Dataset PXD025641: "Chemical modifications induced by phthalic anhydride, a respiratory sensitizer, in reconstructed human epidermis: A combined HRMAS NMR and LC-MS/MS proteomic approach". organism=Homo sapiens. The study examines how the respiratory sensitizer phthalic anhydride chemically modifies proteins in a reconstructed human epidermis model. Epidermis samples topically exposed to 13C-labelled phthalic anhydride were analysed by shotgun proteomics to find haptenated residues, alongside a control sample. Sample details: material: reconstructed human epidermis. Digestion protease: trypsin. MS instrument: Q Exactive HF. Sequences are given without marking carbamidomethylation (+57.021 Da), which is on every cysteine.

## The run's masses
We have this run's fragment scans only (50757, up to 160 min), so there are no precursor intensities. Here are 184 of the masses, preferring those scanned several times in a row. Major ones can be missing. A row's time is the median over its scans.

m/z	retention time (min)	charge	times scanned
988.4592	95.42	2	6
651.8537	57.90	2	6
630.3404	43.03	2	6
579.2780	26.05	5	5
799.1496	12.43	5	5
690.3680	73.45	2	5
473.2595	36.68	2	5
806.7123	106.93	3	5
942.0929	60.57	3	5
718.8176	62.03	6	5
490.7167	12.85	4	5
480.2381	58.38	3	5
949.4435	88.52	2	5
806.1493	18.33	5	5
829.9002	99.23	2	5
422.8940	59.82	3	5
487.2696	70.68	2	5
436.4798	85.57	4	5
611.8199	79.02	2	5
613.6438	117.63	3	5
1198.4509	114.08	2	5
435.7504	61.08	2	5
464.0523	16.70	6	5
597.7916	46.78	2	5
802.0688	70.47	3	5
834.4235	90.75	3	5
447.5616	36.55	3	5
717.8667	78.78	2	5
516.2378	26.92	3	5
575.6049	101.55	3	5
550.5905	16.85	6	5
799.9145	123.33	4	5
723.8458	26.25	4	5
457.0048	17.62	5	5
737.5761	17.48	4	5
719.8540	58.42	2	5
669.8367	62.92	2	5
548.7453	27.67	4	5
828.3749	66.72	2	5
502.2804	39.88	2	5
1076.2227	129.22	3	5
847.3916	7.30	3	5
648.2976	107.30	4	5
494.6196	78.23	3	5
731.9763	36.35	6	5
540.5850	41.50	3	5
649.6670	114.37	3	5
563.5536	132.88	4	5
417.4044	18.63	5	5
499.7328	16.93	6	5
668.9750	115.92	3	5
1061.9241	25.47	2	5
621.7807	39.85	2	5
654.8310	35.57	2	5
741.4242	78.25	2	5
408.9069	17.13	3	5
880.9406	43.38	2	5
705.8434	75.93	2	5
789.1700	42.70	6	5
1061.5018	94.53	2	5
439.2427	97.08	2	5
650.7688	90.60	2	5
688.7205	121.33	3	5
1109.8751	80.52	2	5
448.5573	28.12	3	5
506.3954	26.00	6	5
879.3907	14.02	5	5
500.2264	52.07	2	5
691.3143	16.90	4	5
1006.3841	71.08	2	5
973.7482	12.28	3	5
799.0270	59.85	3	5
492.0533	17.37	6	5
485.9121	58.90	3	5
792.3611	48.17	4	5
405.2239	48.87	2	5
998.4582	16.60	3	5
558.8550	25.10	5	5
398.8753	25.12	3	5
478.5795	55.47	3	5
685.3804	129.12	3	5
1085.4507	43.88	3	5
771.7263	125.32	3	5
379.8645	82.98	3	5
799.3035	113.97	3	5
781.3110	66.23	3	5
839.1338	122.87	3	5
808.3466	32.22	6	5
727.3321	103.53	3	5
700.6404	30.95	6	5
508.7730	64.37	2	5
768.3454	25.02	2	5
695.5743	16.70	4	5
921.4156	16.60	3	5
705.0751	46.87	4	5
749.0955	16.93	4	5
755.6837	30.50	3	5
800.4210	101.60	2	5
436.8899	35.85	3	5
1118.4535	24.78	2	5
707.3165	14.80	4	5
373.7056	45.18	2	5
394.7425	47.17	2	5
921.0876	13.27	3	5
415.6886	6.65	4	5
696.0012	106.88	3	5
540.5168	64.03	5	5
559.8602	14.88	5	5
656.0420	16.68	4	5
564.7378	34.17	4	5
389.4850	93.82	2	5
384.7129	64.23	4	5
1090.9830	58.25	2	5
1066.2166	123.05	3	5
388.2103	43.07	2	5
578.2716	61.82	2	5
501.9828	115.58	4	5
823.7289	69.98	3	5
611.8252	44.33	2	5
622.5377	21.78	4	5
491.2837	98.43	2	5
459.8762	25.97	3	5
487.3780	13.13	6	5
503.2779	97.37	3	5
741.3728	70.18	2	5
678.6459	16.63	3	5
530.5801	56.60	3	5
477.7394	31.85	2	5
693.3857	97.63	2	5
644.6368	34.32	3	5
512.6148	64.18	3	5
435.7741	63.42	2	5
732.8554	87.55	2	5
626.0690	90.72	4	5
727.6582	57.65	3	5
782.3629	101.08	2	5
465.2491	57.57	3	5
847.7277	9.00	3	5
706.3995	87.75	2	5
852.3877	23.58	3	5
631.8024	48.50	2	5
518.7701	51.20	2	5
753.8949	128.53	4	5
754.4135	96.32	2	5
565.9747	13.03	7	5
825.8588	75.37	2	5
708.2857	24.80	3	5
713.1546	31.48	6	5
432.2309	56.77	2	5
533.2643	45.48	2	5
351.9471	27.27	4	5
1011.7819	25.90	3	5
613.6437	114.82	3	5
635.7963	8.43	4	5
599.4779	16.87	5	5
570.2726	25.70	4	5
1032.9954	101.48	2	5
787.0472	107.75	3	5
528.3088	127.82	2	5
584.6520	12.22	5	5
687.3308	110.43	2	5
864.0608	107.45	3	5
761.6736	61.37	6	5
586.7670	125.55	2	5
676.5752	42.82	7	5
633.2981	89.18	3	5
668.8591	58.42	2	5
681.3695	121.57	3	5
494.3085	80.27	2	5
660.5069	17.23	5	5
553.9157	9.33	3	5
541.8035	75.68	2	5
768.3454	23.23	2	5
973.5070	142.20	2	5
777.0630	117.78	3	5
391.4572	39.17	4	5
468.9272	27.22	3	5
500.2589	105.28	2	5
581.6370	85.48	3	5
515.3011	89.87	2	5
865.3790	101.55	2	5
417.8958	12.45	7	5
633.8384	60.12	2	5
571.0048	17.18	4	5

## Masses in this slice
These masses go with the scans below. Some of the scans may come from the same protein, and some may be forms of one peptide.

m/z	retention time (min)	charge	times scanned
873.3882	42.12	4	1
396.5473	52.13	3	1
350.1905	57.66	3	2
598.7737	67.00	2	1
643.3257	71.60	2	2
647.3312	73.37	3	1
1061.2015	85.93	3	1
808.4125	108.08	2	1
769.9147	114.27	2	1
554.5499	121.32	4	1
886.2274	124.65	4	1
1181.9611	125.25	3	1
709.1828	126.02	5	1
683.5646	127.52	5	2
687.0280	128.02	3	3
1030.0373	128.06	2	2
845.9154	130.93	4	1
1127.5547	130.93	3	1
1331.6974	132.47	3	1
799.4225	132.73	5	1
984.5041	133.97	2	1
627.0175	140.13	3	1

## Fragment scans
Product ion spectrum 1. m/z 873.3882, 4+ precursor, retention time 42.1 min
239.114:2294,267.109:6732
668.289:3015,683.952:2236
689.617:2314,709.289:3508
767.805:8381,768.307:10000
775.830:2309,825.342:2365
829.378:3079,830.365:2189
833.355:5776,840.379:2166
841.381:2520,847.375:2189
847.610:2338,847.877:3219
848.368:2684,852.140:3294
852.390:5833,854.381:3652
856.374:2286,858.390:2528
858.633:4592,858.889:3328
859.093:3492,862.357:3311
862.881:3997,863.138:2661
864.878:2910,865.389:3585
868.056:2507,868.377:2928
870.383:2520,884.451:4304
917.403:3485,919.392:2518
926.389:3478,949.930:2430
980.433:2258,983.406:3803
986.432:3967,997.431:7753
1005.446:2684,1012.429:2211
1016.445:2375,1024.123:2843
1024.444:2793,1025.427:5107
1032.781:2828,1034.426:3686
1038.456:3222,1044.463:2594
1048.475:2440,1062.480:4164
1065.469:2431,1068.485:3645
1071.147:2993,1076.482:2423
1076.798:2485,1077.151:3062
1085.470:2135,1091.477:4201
Top candidate: none found

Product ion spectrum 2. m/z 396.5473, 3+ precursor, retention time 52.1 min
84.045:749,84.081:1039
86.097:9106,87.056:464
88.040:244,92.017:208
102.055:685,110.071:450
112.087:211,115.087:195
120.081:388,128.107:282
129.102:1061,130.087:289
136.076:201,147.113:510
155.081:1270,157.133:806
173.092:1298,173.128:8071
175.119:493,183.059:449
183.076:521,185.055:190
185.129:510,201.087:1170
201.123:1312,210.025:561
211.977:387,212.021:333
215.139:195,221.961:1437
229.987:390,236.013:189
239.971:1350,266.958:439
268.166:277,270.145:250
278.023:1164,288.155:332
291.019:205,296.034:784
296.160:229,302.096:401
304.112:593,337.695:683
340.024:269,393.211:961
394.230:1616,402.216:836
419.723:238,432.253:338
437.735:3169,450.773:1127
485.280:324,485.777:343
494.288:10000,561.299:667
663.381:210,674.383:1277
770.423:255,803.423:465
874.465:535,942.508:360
Top candidate: EAIAELEREK [0.99]
Protein: Plectin (PLEC, Q15149)
Explained peaks:
84.045: imm E-H2O
84.081: imm K-NH3
86.097: imm L/I
102.055: a1
112.087: imm R-NH3
129.102: y1-H2O
130.087: y1-NH3
147.113: y1
173.092: a2
183.076: b2-H2O
201.087: b2
296.160: b3-H2O
337.695: y5++
393.211: y6-H2O++
402.216: y6++
432.253: y3
437.735: y7++
561.299: y4
674.383: y5
803.423: y6
874.465: y7

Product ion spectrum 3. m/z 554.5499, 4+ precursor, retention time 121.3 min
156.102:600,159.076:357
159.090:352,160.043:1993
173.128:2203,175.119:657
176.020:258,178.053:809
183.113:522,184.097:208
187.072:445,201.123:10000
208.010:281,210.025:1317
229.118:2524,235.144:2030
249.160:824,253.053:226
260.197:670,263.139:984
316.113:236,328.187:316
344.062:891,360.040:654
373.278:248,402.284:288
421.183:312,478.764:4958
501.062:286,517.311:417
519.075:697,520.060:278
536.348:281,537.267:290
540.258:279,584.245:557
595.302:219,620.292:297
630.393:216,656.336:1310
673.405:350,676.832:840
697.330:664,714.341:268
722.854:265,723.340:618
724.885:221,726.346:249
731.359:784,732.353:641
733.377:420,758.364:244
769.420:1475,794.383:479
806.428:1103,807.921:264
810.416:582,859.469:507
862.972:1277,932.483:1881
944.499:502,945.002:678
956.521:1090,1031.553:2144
Top candidate: DIVYIGLRDVDPGEHYILK [0.99]
Protein: Arginase-1 (ARG1, P05089)
Explained peaks:
159.076: internal GE-CO
187.072: internal GE
201.123: a2
229.118: b2
235.144: internal VY-CO
260.197: y2
263.139: internal VY
328.187: b3
373.278: y3
421.183: internal PGEH
478.764: y8++
536.348: y4
584.245: internal PGEHY
673.405: y5
697.330: internal PGEHYI
806.428: y14++
859.469: y7
862.972: y15++
944.499: y16++
945.002: y16++ isotope
956.521: y8

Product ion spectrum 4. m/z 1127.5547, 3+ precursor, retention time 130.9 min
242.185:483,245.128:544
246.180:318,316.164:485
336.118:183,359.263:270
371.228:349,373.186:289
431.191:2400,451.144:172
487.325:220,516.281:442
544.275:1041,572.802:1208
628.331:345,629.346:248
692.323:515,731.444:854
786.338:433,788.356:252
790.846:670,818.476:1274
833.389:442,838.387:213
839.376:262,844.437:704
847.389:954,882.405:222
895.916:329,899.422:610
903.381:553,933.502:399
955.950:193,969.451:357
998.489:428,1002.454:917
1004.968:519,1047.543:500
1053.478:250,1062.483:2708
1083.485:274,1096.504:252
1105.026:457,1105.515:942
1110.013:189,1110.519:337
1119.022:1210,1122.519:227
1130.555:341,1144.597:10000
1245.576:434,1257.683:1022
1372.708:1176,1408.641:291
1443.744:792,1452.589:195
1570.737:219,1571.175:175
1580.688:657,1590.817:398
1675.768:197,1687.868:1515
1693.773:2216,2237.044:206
Top candidate: LKEQECDVKDYGDLPFADIPNDSPFQIVK [0.99]
Protein: Arginase-1 (ARG1, P05089)
Explained peaks:
242.185: b2
245.128: internal PF
246.180: y2
316.164: internal PFA
336.118: internal DYG
359.263: y3
371.228: b3
373.186: internal PFQ
431.191: internal PFAD
451.144: internal DYGD
487.325: y4
544.275: internal PFADI
572.802: y10++
628.331: b5
629.346: y11++
731.444: y6
788.356: b6
790.846: b13++
818.476: y7
838.387: b14-H2O++
844.437: y15++
847.389: b14++
895.916: b15++
903.381: b7
933.502: y8
969.451: b16++
1002.454: b8
1004.968: b17++
1047.543: y9
1053.478: b18-H2O++
1062.483: b18++
1110.013: b19-H2O++
1110.519: b19-NH3++
1119.022: b19++
1130.555: b9
1144.597: y10
1245.576: b10
1257.683: y11
1372.708: y12
1408.641: b11
1443.744: y13
1580.688: b13
1590.817: y14
1675.768: b14-H2O
1687.868: y15
1693.773: b14
2237.044: b19

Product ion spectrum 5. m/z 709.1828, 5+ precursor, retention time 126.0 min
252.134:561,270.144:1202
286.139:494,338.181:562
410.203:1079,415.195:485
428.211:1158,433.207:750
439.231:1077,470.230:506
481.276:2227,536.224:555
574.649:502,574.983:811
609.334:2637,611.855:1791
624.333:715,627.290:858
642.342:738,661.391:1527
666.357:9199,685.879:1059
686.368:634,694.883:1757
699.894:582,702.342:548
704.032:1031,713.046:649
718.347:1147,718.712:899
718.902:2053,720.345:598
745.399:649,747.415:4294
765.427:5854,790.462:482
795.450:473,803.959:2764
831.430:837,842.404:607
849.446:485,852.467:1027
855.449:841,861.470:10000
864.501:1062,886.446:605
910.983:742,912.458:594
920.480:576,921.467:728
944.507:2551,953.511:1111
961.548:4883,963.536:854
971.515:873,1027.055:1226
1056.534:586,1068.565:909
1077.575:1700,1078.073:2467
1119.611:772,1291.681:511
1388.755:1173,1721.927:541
Top candidate: KKRPIHLSFDVDGLDPSFTPATGTPVVGGLTYR [0.99]
Protein: Arginase-1 (ARG1, P05089)
Explained peaks:
252.134: internal TPA-H2O
270.144: internal TPA
286.139: internal DGL
338.181: y2
428.211: internal PATGT
433.207: internal PSFT
439.231: y3
481.276: y9++
574.649: b15+++
574.983: b15+++ isotope
609.334: y5
611.855: b10++
661.391: b11++
666.357: y6
685.879: y14-H2O++
686.368: y14-NH3++
694.883: y14++
718.712: b19+++
718.902: b12++
745.399: y15++
747.415: b13++
765.427: y7
795.450: b14-NH3++
803.959: b14++
852.467: b15-H2O++
861.470: b15++
864.501: y8
910.983: y18++
944.507: y9-NH3
953.511: b17++
961.548: y9
1027.055: b18++
1068.565: b19-H2O++
1077.575: b19++
1078.073: b19++ isotope
1119.611: y11
1388.755: y14
1721.927: b15

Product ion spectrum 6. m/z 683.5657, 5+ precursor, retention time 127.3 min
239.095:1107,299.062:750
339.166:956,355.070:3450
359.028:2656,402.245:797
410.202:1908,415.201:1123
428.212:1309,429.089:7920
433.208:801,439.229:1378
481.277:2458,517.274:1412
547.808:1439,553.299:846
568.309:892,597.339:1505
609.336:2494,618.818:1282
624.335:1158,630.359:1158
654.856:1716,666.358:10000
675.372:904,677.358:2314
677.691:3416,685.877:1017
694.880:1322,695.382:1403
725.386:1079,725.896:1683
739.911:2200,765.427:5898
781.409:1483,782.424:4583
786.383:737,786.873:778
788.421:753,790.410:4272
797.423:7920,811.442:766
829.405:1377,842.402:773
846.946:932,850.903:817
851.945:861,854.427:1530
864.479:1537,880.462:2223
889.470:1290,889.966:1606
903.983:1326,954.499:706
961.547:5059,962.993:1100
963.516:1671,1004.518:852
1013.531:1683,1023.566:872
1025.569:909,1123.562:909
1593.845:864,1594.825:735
Relative to scan 5, this peptide measures about 128.09 Da lighter. Recurring here: that scan's y3, y5, y6, y7, y9, y9++ and y14++. Shifted by that mass, divided by the ion's charge: scan 5's b10++ to 547.808 (b9++ here), b11++ to 597.339 (b10++ here), b12++ to 654.856 (b11++ here), b14++ to 739.911 (b13++ here), b15 to 1593.845 (b14 here).
Top candidate: KRPIHLSFDVDGLDPSFTPATGTPVVGGLTYR [0.90]
Protein: Arginase-1 (ARG1, P05089)
Explained peaks:
428.212: internal PATGT
433.208: internal PSFT
439.229: y3
481.277: y9++
547.808: b9++
597.339: b10++
609.336: y5
654.856: b11++
666.358: y6
685.877: y14-H2O++
694.880: y14++
695.382: y14++ isotope
739.911: b13++
765.427: y7
788.421: b14-H2O++
797.423: b14++
880.462: b16-H2O++
889.470: b16++
889.966: b16++ isotope
961.547: y9
962.993: b17++
1004.518: b18-H2O++
1013.531: b18++
1593.845: b14

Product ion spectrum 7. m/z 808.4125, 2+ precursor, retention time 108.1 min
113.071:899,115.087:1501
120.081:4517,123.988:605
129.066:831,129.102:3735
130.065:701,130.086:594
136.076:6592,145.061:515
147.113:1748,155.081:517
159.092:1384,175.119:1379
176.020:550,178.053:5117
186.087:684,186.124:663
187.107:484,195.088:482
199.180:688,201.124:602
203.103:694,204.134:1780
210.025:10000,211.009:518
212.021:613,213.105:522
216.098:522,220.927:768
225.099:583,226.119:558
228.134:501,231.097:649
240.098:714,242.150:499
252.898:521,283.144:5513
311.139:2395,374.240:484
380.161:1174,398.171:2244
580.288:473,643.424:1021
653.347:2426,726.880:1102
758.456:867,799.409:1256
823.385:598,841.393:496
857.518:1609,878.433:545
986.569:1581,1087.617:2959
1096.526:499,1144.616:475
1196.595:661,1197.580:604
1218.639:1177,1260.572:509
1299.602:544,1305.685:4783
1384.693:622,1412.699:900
Top candidate: YFSMTEVDRLGIGK [0.99]
Protein: Arginase-1 (ARG1, P05089)
Explained peaks:
120.081: imm F
129.102: y1-H2O
130.086: y1-NH3
136.076: imm Y
147.113: y1
186.124: y2-H2O
187.107: y2-NH3
203.103: internal TE-CO
204.134: y2
228.134: internal GIG
231.097: internal TE
283.144: a2
311.139: b2
374.240: y4
380.161: b3-H2O
398.171: b3
643.424: y6
653.347: y12++
726.880: y13++
758.456: y7
799.409: prec-H2O++
857.518: y8
986.569: y9
1087.617: y10
1218.639: y11
1299.602: b11
1305.685: y12
1384.693: a12
1412.699: b12

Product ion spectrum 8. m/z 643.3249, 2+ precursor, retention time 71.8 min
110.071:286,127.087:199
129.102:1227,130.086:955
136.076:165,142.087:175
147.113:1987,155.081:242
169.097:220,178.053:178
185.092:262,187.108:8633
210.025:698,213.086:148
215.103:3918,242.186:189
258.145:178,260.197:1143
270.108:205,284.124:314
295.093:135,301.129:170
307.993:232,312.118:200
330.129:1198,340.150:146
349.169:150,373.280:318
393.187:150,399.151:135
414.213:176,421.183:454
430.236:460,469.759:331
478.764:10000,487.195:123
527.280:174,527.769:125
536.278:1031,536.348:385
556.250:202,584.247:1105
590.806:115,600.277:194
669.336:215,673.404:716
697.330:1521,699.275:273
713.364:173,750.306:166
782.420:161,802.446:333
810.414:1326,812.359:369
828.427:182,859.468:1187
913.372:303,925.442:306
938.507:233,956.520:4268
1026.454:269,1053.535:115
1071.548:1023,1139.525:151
Against scan 3, the neutral mass is about 929.54 Da lighter. Shared peaks include scan 3's y2, y3, y4, y5, y7, y8 and y8++.
Top candidate: DVDPGEHYILK [0.99]
Protein: Arginase-1 (ARG1, P05089)
Explained peaks:
110.071: imm H
127.087: internal PG-CO
129.102: y1-H2O
130.086: y1-NH3
136.076: imm Y
147.113: y1
155.081: internal PG
185.092: internal DP-CO
187.108: a2
213.086: internal DP
215.103: b2
242.186: y2-H2O
260.197: y2
270.108: internal DPG
284.124: internal PGE
301.129: internal HY
312.118: b3-H2O
330.129: b3
373.280: y3
399.151: internal DPGE
414.213: internal HYI
421.183: internal PGEH
430.236: y7++
469.759: y8-H2O++
478.764: y8++
487.195: internal GEHY
527.769: y9-NH3++
536.278: y9++
536.348: y4
584.247: internal PGEHY
673.404: y5
697.330: internal PGEHYI
750.306: b7
802.446: y6
859.468: y7
913.372: b8
938.507: y8-H2O
956.520: y8
1026.454: b9
1053.535: y9-H2O
1071.548: y9

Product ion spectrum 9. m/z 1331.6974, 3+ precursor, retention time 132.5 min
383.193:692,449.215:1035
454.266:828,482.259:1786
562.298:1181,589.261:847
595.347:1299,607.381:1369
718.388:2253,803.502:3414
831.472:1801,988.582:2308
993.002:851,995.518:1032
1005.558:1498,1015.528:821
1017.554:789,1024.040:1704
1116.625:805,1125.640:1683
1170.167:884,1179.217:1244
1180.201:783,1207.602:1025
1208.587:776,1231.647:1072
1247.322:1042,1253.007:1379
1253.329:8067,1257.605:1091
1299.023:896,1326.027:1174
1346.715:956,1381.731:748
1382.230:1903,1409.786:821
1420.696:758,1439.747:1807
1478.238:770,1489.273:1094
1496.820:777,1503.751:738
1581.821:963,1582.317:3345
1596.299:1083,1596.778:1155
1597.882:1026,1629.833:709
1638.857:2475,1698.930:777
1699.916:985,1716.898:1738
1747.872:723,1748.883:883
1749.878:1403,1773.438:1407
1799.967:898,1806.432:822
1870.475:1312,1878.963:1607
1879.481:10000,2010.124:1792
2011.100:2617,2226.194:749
Top candidate: VHPDLGVIWVDAHTDINTPLTTTSGNLHGQPVSFLLK [0.99]
Protein: Arginase-1 (ARG1, P05089)
Explained peaks:
383.193: internal PDLG
449.215: b4
482.259: internal PDLGV
562.298: b5
595.347: internal PDLGVI
607.381: y5
718.388: b7
803.502: y7
831.472: b8
988.582: y9
1005.558: y19++
1017.554: b9
1116.625: b10
1125.640: y10
1231.647: b11
1326.027: prec-NH3+++
1381.731: y26++
1382.230: y26++ isotope
1409.786: y13
1439.747: b13
1496.820: y14
1581.821: y29++
1582.317: y29++ isotope
1597.882: y15
1629.833: y30-NH3++
1698.930: y16
1799.967: y17
1870.475: y35-NH3++
1878.963: y35++
2010.124: y19

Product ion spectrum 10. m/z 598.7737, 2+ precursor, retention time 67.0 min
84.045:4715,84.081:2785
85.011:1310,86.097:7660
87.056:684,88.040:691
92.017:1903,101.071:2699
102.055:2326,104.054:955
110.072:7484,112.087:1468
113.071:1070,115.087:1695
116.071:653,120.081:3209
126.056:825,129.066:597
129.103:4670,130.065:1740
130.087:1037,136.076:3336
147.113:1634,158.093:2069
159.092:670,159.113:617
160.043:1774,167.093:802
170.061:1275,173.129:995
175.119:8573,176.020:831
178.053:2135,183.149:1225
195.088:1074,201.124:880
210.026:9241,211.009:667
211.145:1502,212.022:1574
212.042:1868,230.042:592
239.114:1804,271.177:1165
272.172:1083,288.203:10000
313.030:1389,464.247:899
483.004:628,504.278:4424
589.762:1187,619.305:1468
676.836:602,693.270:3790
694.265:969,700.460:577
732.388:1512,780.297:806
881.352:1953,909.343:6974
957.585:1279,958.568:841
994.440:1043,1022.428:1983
Top candidate: TDFDVDSQ(+0.98)IR [0.95]
Protein: Cilia- and flagella-associated protein 44 (CFAP44, Q96MT7)
Explained peaks:
86.097: imm L/I
88.040: imm D
112.087: imm R-NH3
120.081: imm F
158.093: y1-NH3
175.119: y1
271.177: y2-NH3
288.203: y2
504.278: y4
589.762: prec-H2O++
619.305: y5
693.270: b6
780.297: b7
881.352: a8
909.343: b8
994.440: a9
1022.428: b9

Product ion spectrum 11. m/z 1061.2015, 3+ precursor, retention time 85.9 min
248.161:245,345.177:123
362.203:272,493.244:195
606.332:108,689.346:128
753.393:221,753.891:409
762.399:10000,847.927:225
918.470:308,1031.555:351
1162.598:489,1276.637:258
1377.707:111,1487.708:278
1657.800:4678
Top candidate: unknown

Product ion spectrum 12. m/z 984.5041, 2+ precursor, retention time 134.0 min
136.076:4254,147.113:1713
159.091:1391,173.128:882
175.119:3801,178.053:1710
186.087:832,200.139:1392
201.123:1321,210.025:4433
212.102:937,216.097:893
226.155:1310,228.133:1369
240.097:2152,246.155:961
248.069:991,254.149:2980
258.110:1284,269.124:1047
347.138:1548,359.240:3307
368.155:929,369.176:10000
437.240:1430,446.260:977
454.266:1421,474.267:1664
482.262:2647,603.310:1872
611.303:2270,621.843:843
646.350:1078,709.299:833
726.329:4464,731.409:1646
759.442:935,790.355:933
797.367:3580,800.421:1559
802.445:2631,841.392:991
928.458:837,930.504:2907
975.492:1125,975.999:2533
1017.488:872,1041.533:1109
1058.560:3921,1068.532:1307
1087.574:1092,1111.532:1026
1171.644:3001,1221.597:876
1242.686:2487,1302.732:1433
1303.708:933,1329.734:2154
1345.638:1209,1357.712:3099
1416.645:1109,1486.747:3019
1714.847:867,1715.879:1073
Top candidate: none found

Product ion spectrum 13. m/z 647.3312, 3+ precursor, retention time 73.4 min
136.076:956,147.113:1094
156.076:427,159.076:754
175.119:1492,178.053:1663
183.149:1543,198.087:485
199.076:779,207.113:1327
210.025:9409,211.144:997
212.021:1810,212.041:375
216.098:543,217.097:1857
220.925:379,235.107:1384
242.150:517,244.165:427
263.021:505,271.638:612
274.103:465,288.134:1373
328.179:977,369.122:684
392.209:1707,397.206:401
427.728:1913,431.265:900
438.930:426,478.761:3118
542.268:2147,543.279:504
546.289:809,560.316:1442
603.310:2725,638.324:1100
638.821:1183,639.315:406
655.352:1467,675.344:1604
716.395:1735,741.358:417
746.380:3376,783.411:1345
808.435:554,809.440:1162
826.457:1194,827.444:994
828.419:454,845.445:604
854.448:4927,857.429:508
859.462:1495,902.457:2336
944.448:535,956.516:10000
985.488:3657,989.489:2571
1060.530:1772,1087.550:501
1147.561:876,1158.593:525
Top candidate: unidentified

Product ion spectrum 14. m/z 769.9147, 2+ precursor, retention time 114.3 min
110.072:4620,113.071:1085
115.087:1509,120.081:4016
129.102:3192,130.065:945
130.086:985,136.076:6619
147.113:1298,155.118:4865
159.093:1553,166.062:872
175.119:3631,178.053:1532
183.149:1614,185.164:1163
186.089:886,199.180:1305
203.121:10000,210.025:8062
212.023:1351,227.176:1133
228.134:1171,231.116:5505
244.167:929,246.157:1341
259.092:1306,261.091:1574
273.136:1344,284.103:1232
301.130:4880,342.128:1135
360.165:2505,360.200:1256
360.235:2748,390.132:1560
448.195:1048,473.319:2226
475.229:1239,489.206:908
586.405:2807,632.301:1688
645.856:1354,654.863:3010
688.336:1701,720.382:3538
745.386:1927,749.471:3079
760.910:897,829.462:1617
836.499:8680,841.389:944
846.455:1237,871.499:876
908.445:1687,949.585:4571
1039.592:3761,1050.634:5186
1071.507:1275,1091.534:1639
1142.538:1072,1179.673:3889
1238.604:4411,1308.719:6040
Top candidate: VMEETLSYLLGRK [0.99]
Protein: Arginase-1 (ARG1, P05089)
Explained peaks:
129.102: y1-H2O
130.086: y1-NH3
136.076: imm Y
147.113: y1
199.180: internal LL-CO
203.121: a2
227.176: internal LL
231.116: b2
259.092: internal EE
261.091: internal ME
360.235: y3
390.132: internal MEE
473.319: y4
489.206: b4
586.405: y5
645.856: y11-H2O++
654.863: y11++
720.382: y12++
749.471: y6
760.910: prec-H2O++
836.499: y7
949.585: y8
1050.634: y9
1179.673: y10
1308.719: y11

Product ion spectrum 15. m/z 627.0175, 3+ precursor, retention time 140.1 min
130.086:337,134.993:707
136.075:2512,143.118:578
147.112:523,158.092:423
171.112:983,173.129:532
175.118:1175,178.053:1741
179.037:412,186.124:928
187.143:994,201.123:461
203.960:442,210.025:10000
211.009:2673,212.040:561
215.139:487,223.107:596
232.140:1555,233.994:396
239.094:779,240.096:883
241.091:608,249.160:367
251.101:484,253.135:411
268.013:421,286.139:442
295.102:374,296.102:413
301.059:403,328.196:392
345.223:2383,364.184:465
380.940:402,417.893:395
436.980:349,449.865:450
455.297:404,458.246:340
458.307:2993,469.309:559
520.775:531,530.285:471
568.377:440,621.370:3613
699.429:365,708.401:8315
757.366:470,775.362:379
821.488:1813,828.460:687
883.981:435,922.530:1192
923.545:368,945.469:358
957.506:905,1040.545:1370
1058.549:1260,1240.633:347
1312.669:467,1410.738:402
Top candidate: LGIGKVMEETLSYLLGR [0.99]
Protein: Arginase-1 (ARG1, P05089)
Explained peaks:
136.075: imm Y
143.118: a2
158.092: y1-NH3
171.112: b2
173.129: internal LS-CO
175.118: y1
186.124: internal GK
187.143: internal TL-CO
201.123: internal LS
215.139: internal TL
223.107: internal SY-CO
232.140: y2
251.101: internal SY
328.196: y3-NH3
345.223: y3
364.184: internal LSY
458.307: y4
469.309: b5
520.775: b10-H2O++
568.377: b6
621.370: y5
699.429: b7
708.401: y6
821.488: y7
828.460: b8
922.530: y8
957.506: b9
1040.545: b10-H2O
1058.549: b10
1410.738: y12

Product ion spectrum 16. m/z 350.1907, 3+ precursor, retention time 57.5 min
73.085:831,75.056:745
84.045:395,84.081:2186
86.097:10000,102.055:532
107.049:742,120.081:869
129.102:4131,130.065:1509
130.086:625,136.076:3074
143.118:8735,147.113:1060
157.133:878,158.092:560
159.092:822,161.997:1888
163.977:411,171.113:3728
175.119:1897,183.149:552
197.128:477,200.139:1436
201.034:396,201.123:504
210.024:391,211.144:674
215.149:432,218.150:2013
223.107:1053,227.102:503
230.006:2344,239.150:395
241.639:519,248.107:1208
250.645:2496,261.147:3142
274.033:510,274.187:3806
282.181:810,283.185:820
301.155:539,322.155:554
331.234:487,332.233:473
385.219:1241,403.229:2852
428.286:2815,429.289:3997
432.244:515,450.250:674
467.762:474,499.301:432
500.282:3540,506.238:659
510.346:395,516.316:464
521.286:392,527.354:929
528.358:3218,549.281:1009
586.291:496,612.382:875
Top candidate: AKWYPEVR [0.99]
Protein: Ras-related C3 botulinum toxin substrate 1 (RAC1, P63000) (or a close relative)
Explained peaks:
84.045: imm E-H2O
84.081: imm K-NH3
102.055: imm E
136.076: imm Y
158.092: y1-NH3
159.092: imm W
175.119: y1
200.139: b2
241.639: y4-H2O++
250.645: y4++
274.187: y2
385.219: y3-H2O
403.229: y3
500.282: y4
521.286: a4
549.281: b4

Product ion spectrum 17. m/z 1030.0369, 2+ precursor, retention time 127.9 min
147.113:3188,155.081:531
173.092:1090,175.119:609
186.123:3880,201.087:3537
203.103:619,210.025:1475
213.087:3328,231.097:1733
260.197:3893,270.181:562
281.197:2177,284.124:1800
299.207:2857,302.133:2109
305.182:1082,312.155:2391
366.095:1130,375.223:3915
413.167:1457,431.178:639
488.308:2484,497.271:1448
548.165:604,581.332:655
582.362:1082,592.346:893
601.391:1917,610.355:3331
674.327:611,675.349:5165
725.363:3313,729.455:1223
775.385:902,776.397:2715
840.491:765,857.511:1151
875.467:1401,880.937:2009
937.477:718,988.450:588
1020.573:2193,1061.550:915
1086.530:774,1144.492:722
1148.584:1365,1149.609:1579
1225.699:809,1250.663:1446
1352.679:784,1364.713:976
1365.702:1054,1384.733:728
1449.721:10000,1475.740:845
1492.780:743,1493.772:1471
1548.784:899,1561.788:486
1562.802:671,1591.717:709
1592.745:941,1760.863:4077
Top candidate: GKIPDVPGFSWVTPCISAK [0.99]
Protein: Arginase-1 (ARG1, P05089)
Explained peaks:
147.113: y1
155.081: internal PG
186.123: b2
213.087: internal PD
281.197: b3-H2O
299.207: b3
305.182: y3
312.155: internal PDV
582.362: a6
592.346: b6-H2O
610.355: b6
674.327: internal PGFSWV
675.349: y6
725.363: y13++
776.397: y7
875.467: y8
880.937: y16++
937.477: y17++
1061.550: y9
1148.584: y10
1352.679: y12
1384.733: b13
1449.721: y13
1548.784: y14
1760.863: y16

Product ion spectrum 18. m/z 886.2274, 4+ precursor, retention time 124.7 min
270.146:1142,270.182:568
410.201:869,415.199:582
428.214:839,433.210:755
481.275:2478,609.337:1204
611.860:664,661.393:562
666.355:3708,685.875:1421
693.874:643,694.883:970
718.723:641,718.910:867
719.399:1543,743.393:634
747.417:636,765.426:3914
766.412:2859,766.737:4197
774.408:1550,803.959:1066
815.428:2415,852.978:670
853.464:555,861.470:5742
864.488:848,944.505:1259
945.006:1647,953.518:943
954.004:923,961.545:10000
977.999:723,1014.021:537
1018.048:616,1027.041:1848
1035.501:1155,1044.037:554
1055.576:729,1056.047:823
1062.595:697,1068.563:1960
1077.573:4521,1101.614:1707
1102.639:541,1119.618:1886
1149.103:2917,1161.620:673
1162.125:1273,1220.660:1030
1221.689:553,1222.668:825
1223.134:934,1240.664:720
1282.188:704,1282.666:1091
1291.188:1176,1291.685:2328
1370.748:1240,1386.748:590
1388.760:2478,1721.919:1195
The same neutral mass as scan 5, in a different charge state. The peaks in common include scan 5's y6, y7, y8, y9, y9++, y11, y14 and y14++.
Top candidate: KKRPIHLSFDVDGLDPSFTPATGTPVVGGLTYR [0.99]
Protein: Arginase-1 (ARG1, P05089)
Explained peaks:
270.146: internal TPA
428.214: internal PATGT
433.210: internal PSFT
481.275: y9++
609.337: y5
611.860: b10++
661.393: b11++
666.355: y6
685.875: y14-H2O++
694.883: y14++
718.723: b19+++
718.910: b12++
747.417: b13++
765.426: y7
803.959: b14++
853.464: y17-H2O++
861.470: b15++
864.488: y8
944.505: y9-NH3
945.006: b17-NH3++
953.518: b17++
961.545: y9
1018.048: b18-H2O++
1027.041: b18++
1062.595: y10
1068.563: b19-H2O++
1077.573: b19++
1101.614: y11-H2O
1119.618: y11
1161.620: b21++
1162.125: b21++ isotope
1220.660: y12
1240.664: b23++
1282.188: b24-H2O++
1282.666: b24-NH3++
1291.188: b24++
1291.685: y13
1370.748: y14-H2O
1388.760: y14
1721.919: b15

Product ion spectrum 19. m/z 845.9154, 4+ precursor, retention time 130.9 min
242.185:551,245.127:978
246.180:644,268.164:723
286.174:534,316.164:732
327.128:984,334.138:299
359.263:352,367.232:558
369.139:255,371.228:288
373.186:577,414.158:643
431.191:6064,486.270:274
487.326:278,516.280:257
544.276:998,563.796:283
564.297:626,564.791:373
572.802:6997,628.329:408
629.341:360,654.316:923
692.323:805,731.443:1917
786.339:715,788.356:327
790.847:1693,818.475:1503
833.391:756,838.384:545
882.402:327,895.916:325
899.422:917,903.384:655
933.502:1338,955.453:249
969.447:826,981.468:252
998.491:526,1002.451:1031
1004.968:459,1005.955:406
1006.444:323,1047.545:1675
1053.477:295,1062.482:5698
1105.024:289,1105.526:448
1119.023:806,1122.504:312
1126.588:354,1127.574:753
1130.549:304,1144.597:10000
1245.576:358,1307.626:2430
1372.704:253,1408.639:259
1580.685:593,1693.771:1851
Same neutral mass as scan 4, in a different charge state and at about the same time. Recurring here: scan 4's y6, y7, y8, y9, y10, y10++, y11++ and y12.
Top candidate: LKEQECDVKDYGDLPFADIPNDSPFQIVK [0.99]
Protein: Arginase-1 (ARG1, P05089)
Explained peaks:
242.185: b2
245.127: internal PF
246.180: y2
316.164: internal PFA
327.128: internal PND
334.138: internal FAD
359.263: y3
371.228: b3
373.186: internal PFQ
414.158: internal PNDS
431.191: internal PFAD
486.270: internal PFQI
487.326: y4
544.276: internal PFADI
563.796: y10-H2O++
572.802: y10++
628.329: b5
629.341: y11++
731.443: y6
788.356: b6
790.847: b13++
818.475: y7
838.384: b14-H2O++
895.916: b15++
903.384: b7
933.502: y8
969.447: b16++
1002.451: b8
1004.968: b17++
1047.545: y9
1053.477: b18-H2O++
1062.482: b18++
1119.023: b19++
1126.588: y10-H2O
1127.574: y10-NH3
1130.549: b9
1144.597: y10
1245.576: b10
1372.704: y12
1408.639: b11
1580.685: b13
1693.771: b14

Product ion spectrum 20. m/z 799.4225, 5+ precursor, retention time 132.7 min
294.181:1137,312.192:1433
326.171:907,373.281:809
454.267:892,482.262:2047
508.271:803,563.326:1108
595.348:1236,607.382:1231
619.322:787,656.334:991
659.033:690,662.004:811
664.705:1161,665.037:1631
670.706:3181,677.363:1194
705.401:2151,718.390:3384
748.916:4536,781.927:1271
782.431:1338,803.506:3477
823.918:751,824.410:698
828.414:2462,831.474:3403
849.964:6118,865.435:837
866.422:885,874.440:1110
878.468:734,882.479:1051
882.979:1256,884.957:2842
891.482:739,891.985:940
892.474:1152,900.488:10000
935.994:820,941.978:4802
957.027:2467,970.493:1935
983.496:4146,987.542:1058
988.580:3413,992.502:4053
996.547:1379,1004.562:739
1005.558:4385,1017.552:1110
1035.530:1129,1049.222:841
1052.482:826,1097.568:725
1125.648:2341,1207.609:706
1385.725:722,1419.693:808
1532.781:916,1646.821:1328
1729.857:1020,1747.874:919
The same neutral mass as scan 9, in a different charge state and at about the same time. The peaks in common include that scan's b7, b8, b9, y5, y7, y9, y10 and y19++.
Top candidate: VHPDLGVIWVDAHTDINTPLTTTSGNLHGQPVSFLLK [0.99]
Protein: Arginase-1 (ARG1, P05089)
Explained peaks:
294.181: internal TPL-H2O
312.192: internal TPL
326.171: internal PDL
373.281: y3
482.262: internal PDLGV
563.326: y10++
595.348: internal PDLGVI
607.382: y5
619.322: b6
662.004: b18+++
670.706: y19+++
705.401: y13++
718.390: b7
748.916: y14++
803.506: y7
828.414: b15++
831.474: b8
849.964: y16++
884.957: b16++
891.482: y17-H2O++
891.985: y17-H2O++ isotope
900.488: y17++
941.978: b17++
957.027: y18++
983.496: b18-H2O++
988.580: y9
992.502: b18++
996.547: y19-H2O++
1005.558: y19++
1017.552: b9
1097.568: b20++
1125.648: y10
1207.609: b34+++

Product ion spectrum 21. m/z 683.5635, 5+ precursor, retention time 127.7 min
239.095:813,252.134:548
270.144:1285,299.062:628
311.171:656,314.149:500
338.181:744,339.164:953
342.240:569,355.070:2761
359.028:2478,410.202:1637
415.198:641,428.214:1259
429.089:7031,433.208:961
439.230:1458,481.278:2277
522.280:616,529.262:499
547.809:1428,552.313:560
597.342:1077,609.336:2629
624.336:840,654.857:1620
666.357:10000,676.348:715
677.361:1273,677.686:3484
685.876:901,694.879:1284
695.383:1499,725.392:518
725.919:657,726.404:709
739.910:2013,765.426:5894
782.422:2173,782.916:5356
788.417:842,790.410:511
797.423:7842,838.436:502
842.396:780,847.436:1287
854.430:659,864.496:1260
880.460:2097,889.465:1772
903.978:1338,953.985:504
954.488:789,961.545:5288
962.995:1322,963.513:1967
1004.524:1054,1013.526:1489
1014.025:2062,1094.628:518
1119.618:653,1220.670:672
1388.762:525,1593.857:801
Same precursor as scan 6 and at about the same time. The peaks in common include scan 6's b18++, y3, y5, y6, y7, y9, y9++ and y14++.
Top candidate: KRPIHLSFDVDGLDPSFTPATGTPVVGGLTYR [0.99]
Protein: Arginase-1 (ARG1, P05089)
Explained peaks:
252.134: internal TPA-H2O
270.144: internal TPA
338.181: y2
428.214: internal PATGT
433.208: internal PSFT
439.230: y3
481.278: y9++
547.809: b9++
552.313: y4
597.342: b10++
609.336: y5
654.857: b11++
666.357: y6
685.876: y14-H2O++
694.879: y14++
695.383: internal PIHLSF
739.910: b13++
765.426: y7
788.417: b14-H2O++
797.423: b14++
864.496: y8
880.460: b16-H2O++
889.465: b16++
953.985: b17-H2O++
954.488: b17-NH3++
961.545: y9
962.995: b17++
1004.524: b18-H2O++
1013.526: b18++
1014.025: b18++ isotope
1119.618: y11
1220.670: y12
1388.762: y14

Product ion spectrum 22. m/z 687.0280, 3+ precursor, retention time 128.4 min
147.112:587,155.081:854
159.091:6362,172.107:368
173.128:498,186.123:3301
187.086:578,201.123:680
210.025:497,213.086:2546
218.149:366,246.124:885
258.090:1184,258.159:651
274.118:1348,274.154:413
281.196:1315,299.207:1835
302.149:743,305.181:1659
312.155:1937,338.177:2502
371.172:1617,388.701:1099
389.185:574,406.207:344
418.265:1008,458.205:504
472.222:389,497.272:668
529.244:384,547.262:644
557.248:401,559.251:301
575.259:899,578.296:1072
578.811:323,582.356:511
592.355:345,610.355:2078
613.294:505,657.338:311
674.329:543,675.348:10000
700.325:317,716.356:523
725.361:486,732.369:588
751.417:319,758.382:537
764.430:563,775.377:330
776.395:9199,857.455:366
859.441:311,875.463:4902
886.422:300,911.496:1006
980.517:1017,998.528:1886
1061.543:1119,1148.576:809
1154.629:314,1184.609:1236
The same neutral mass as scan 17, at another charge. Shared peaks include scan 17's y1, y3, y6, y7, y8, y9, y10 and y13++.
Top candidate: GKIPDVPGFSWVTPCISAK [0.99]
Protein: Arginase-1 (ARG1, P05089)
Explained peaks:
147.112: y1
155.081: internal PG
159.091: imm W
186.123: b2
201.123: y2-NH3
213.086: internal PD
218.149: y2
246.124: internal SW-CO
258.090: internal PC
274.118: internal SW
281.196: b3-H2O
299.207: b3
302.149: internal PGF
305.181: y3
312.155: internal PDV
338.177: y6++
371.172: internal PCI
388.701: y7++
418.265: y4
458.205: internal VTPC
472.222: internal TPCI
529.244: internal PCISA
575.259: internal PGFSW
578.296: y5
582.356: a6
610.355: b6
613.294: internal PDVPGF
657.338: y6-H2O
674.329: internal PGFSWV
675.348: y6
716.356: y13-H2O++
725.361: y13++
758.382: y7-H2O
764.430: b8
776.395: y7
857.455: y8-H2O
875.463: y8
911.496: b9
980.517: b10-H2O
998.528: b10
1061.543: y9
1148.576: y10
1184.609: b11

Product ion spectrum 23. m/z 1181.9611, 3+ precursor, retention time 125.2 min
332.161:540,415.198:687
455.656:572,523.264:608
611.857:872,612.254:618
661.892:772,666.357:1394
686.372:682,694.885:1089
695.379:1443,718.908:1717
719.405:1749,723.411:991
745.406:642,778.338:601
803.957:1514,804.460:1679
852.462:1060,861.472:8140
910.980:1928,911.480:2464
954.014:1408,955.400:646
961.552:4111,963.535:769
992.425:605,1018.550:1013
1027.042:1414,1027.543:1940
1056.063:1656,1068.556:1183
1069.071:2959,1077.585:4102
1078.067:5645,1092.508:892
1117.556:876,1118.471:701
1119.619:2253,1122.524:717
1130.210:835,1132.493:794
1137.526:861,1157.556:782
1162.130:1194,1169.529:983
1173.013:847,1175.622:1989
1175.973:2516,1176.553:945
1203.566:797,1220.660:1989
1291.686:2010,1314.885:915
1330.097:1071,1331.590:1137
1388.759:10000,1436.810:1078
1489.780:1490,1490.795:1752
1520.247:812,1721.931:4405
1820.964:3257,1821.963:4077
Top candidate: KKRPIHLSFDVDGLDPSFTPATGTPVVGGLTYR at M+2 [0.90]
Protein: Arginase-1 (ARG1, P05089)
Explained peaks:
332.161: internal PSF
611.857: b10++
666.357: y6
686.372: y14-NH3++
694.885: y14++
718.908: b12++
719.405: b12++ isotope
745.406: y15++
803.957: b14++
804.460: b14++ isotope
852.462: b15-H2O++
861.472: b15++
910.980: y18++
911.480: y18++ isotope
961.552: y9
1018.550: b18-NH3++
1027.042: b18++
1027.543: b18++ isotope
1068.556: b19-H2O++
1069.071: b19-NH3++
1077.585: b19++
1119.619: y11
1175.622: prec-NH3+++
1220.660: y12
1291.686: y13
1388.759: y14
1436.810: b12
1489.780: y15
1490.795: y15 isotope
1721.931: b15
1820.964: y18
1821.963: y18 isotope

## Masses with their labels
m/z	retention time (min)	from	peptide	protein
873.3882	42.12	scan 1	no label	-
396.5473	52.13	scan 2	EAIAELEREK	PLEC
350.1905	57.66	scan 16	AKWYPEVR	RAC1 (or a close relative)
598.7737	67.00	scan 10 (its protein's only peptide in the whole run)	TDFDVDSQ(+0.98)IR	CFAP44 (rests on one peptide)
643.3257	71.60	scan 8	DVDPGEHYILK	ARG1
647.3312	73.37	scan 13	no label	-
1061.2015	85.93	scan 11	no label	-
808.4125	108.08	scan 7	YFSMTEVDRLGIGK	ARG1
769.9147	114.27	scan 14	VMEETLSYLLGRK	ARG1
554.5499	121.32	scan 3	DIVYIGLRDVDPGEHYILK	ARG1
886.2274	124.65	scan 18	KKRPIHLSFDVDGLDPSFTPATGTPVVGGLTYR	ARG1
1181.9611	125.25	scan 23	KKRPIHLSFDVDGLDPSFTPATGTPVVGGLTYR at M+2	ARG1
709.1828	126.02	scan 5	KKRPIHLSFDVDGLDPSFTPATGTPVVGGLTYR	ARG1
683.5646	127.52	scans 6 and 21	KRPIHLSFDVDGLDPSFTPATGTPVVGGLTYR	ARG1
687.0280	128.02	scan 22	GKIPDVPGFSWVTPCISAK	ARG1
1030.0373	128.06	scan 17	GKIPDVPGFSWVTPCISAK	ARG1
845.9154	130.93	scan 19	LKEQECDVKDYGDLPFADIPNDSPFQIVK	ARG1
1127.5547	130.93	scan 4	LKEQECDVKDYGDLPFADIPNDSPFQIVK	ARG1
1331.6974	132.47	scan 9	VHPDLGVIWVDAHTDINTPLTTTSGNLHGQPVSFLLK	ARG1
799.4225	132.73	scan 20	VHPDLGVIWVDAHTDINTPLTTTSGNLHGQPVSFLLK	ARG1
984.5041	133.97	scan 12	no label	-
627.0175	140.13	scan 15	LGIGKVMEETLSYLLGR	ARG1

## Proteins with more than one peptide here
- Scans 3, 4, 5, 6, 7, 8, 9, 14, 15, 17, 18, 19, 20, 21, 22 and 23: 10 peptides of Arginase-1 (ARG1, P05089). These scans cover residues 40-68, 114-150, 154-191 and 197-255 of its 322 residues.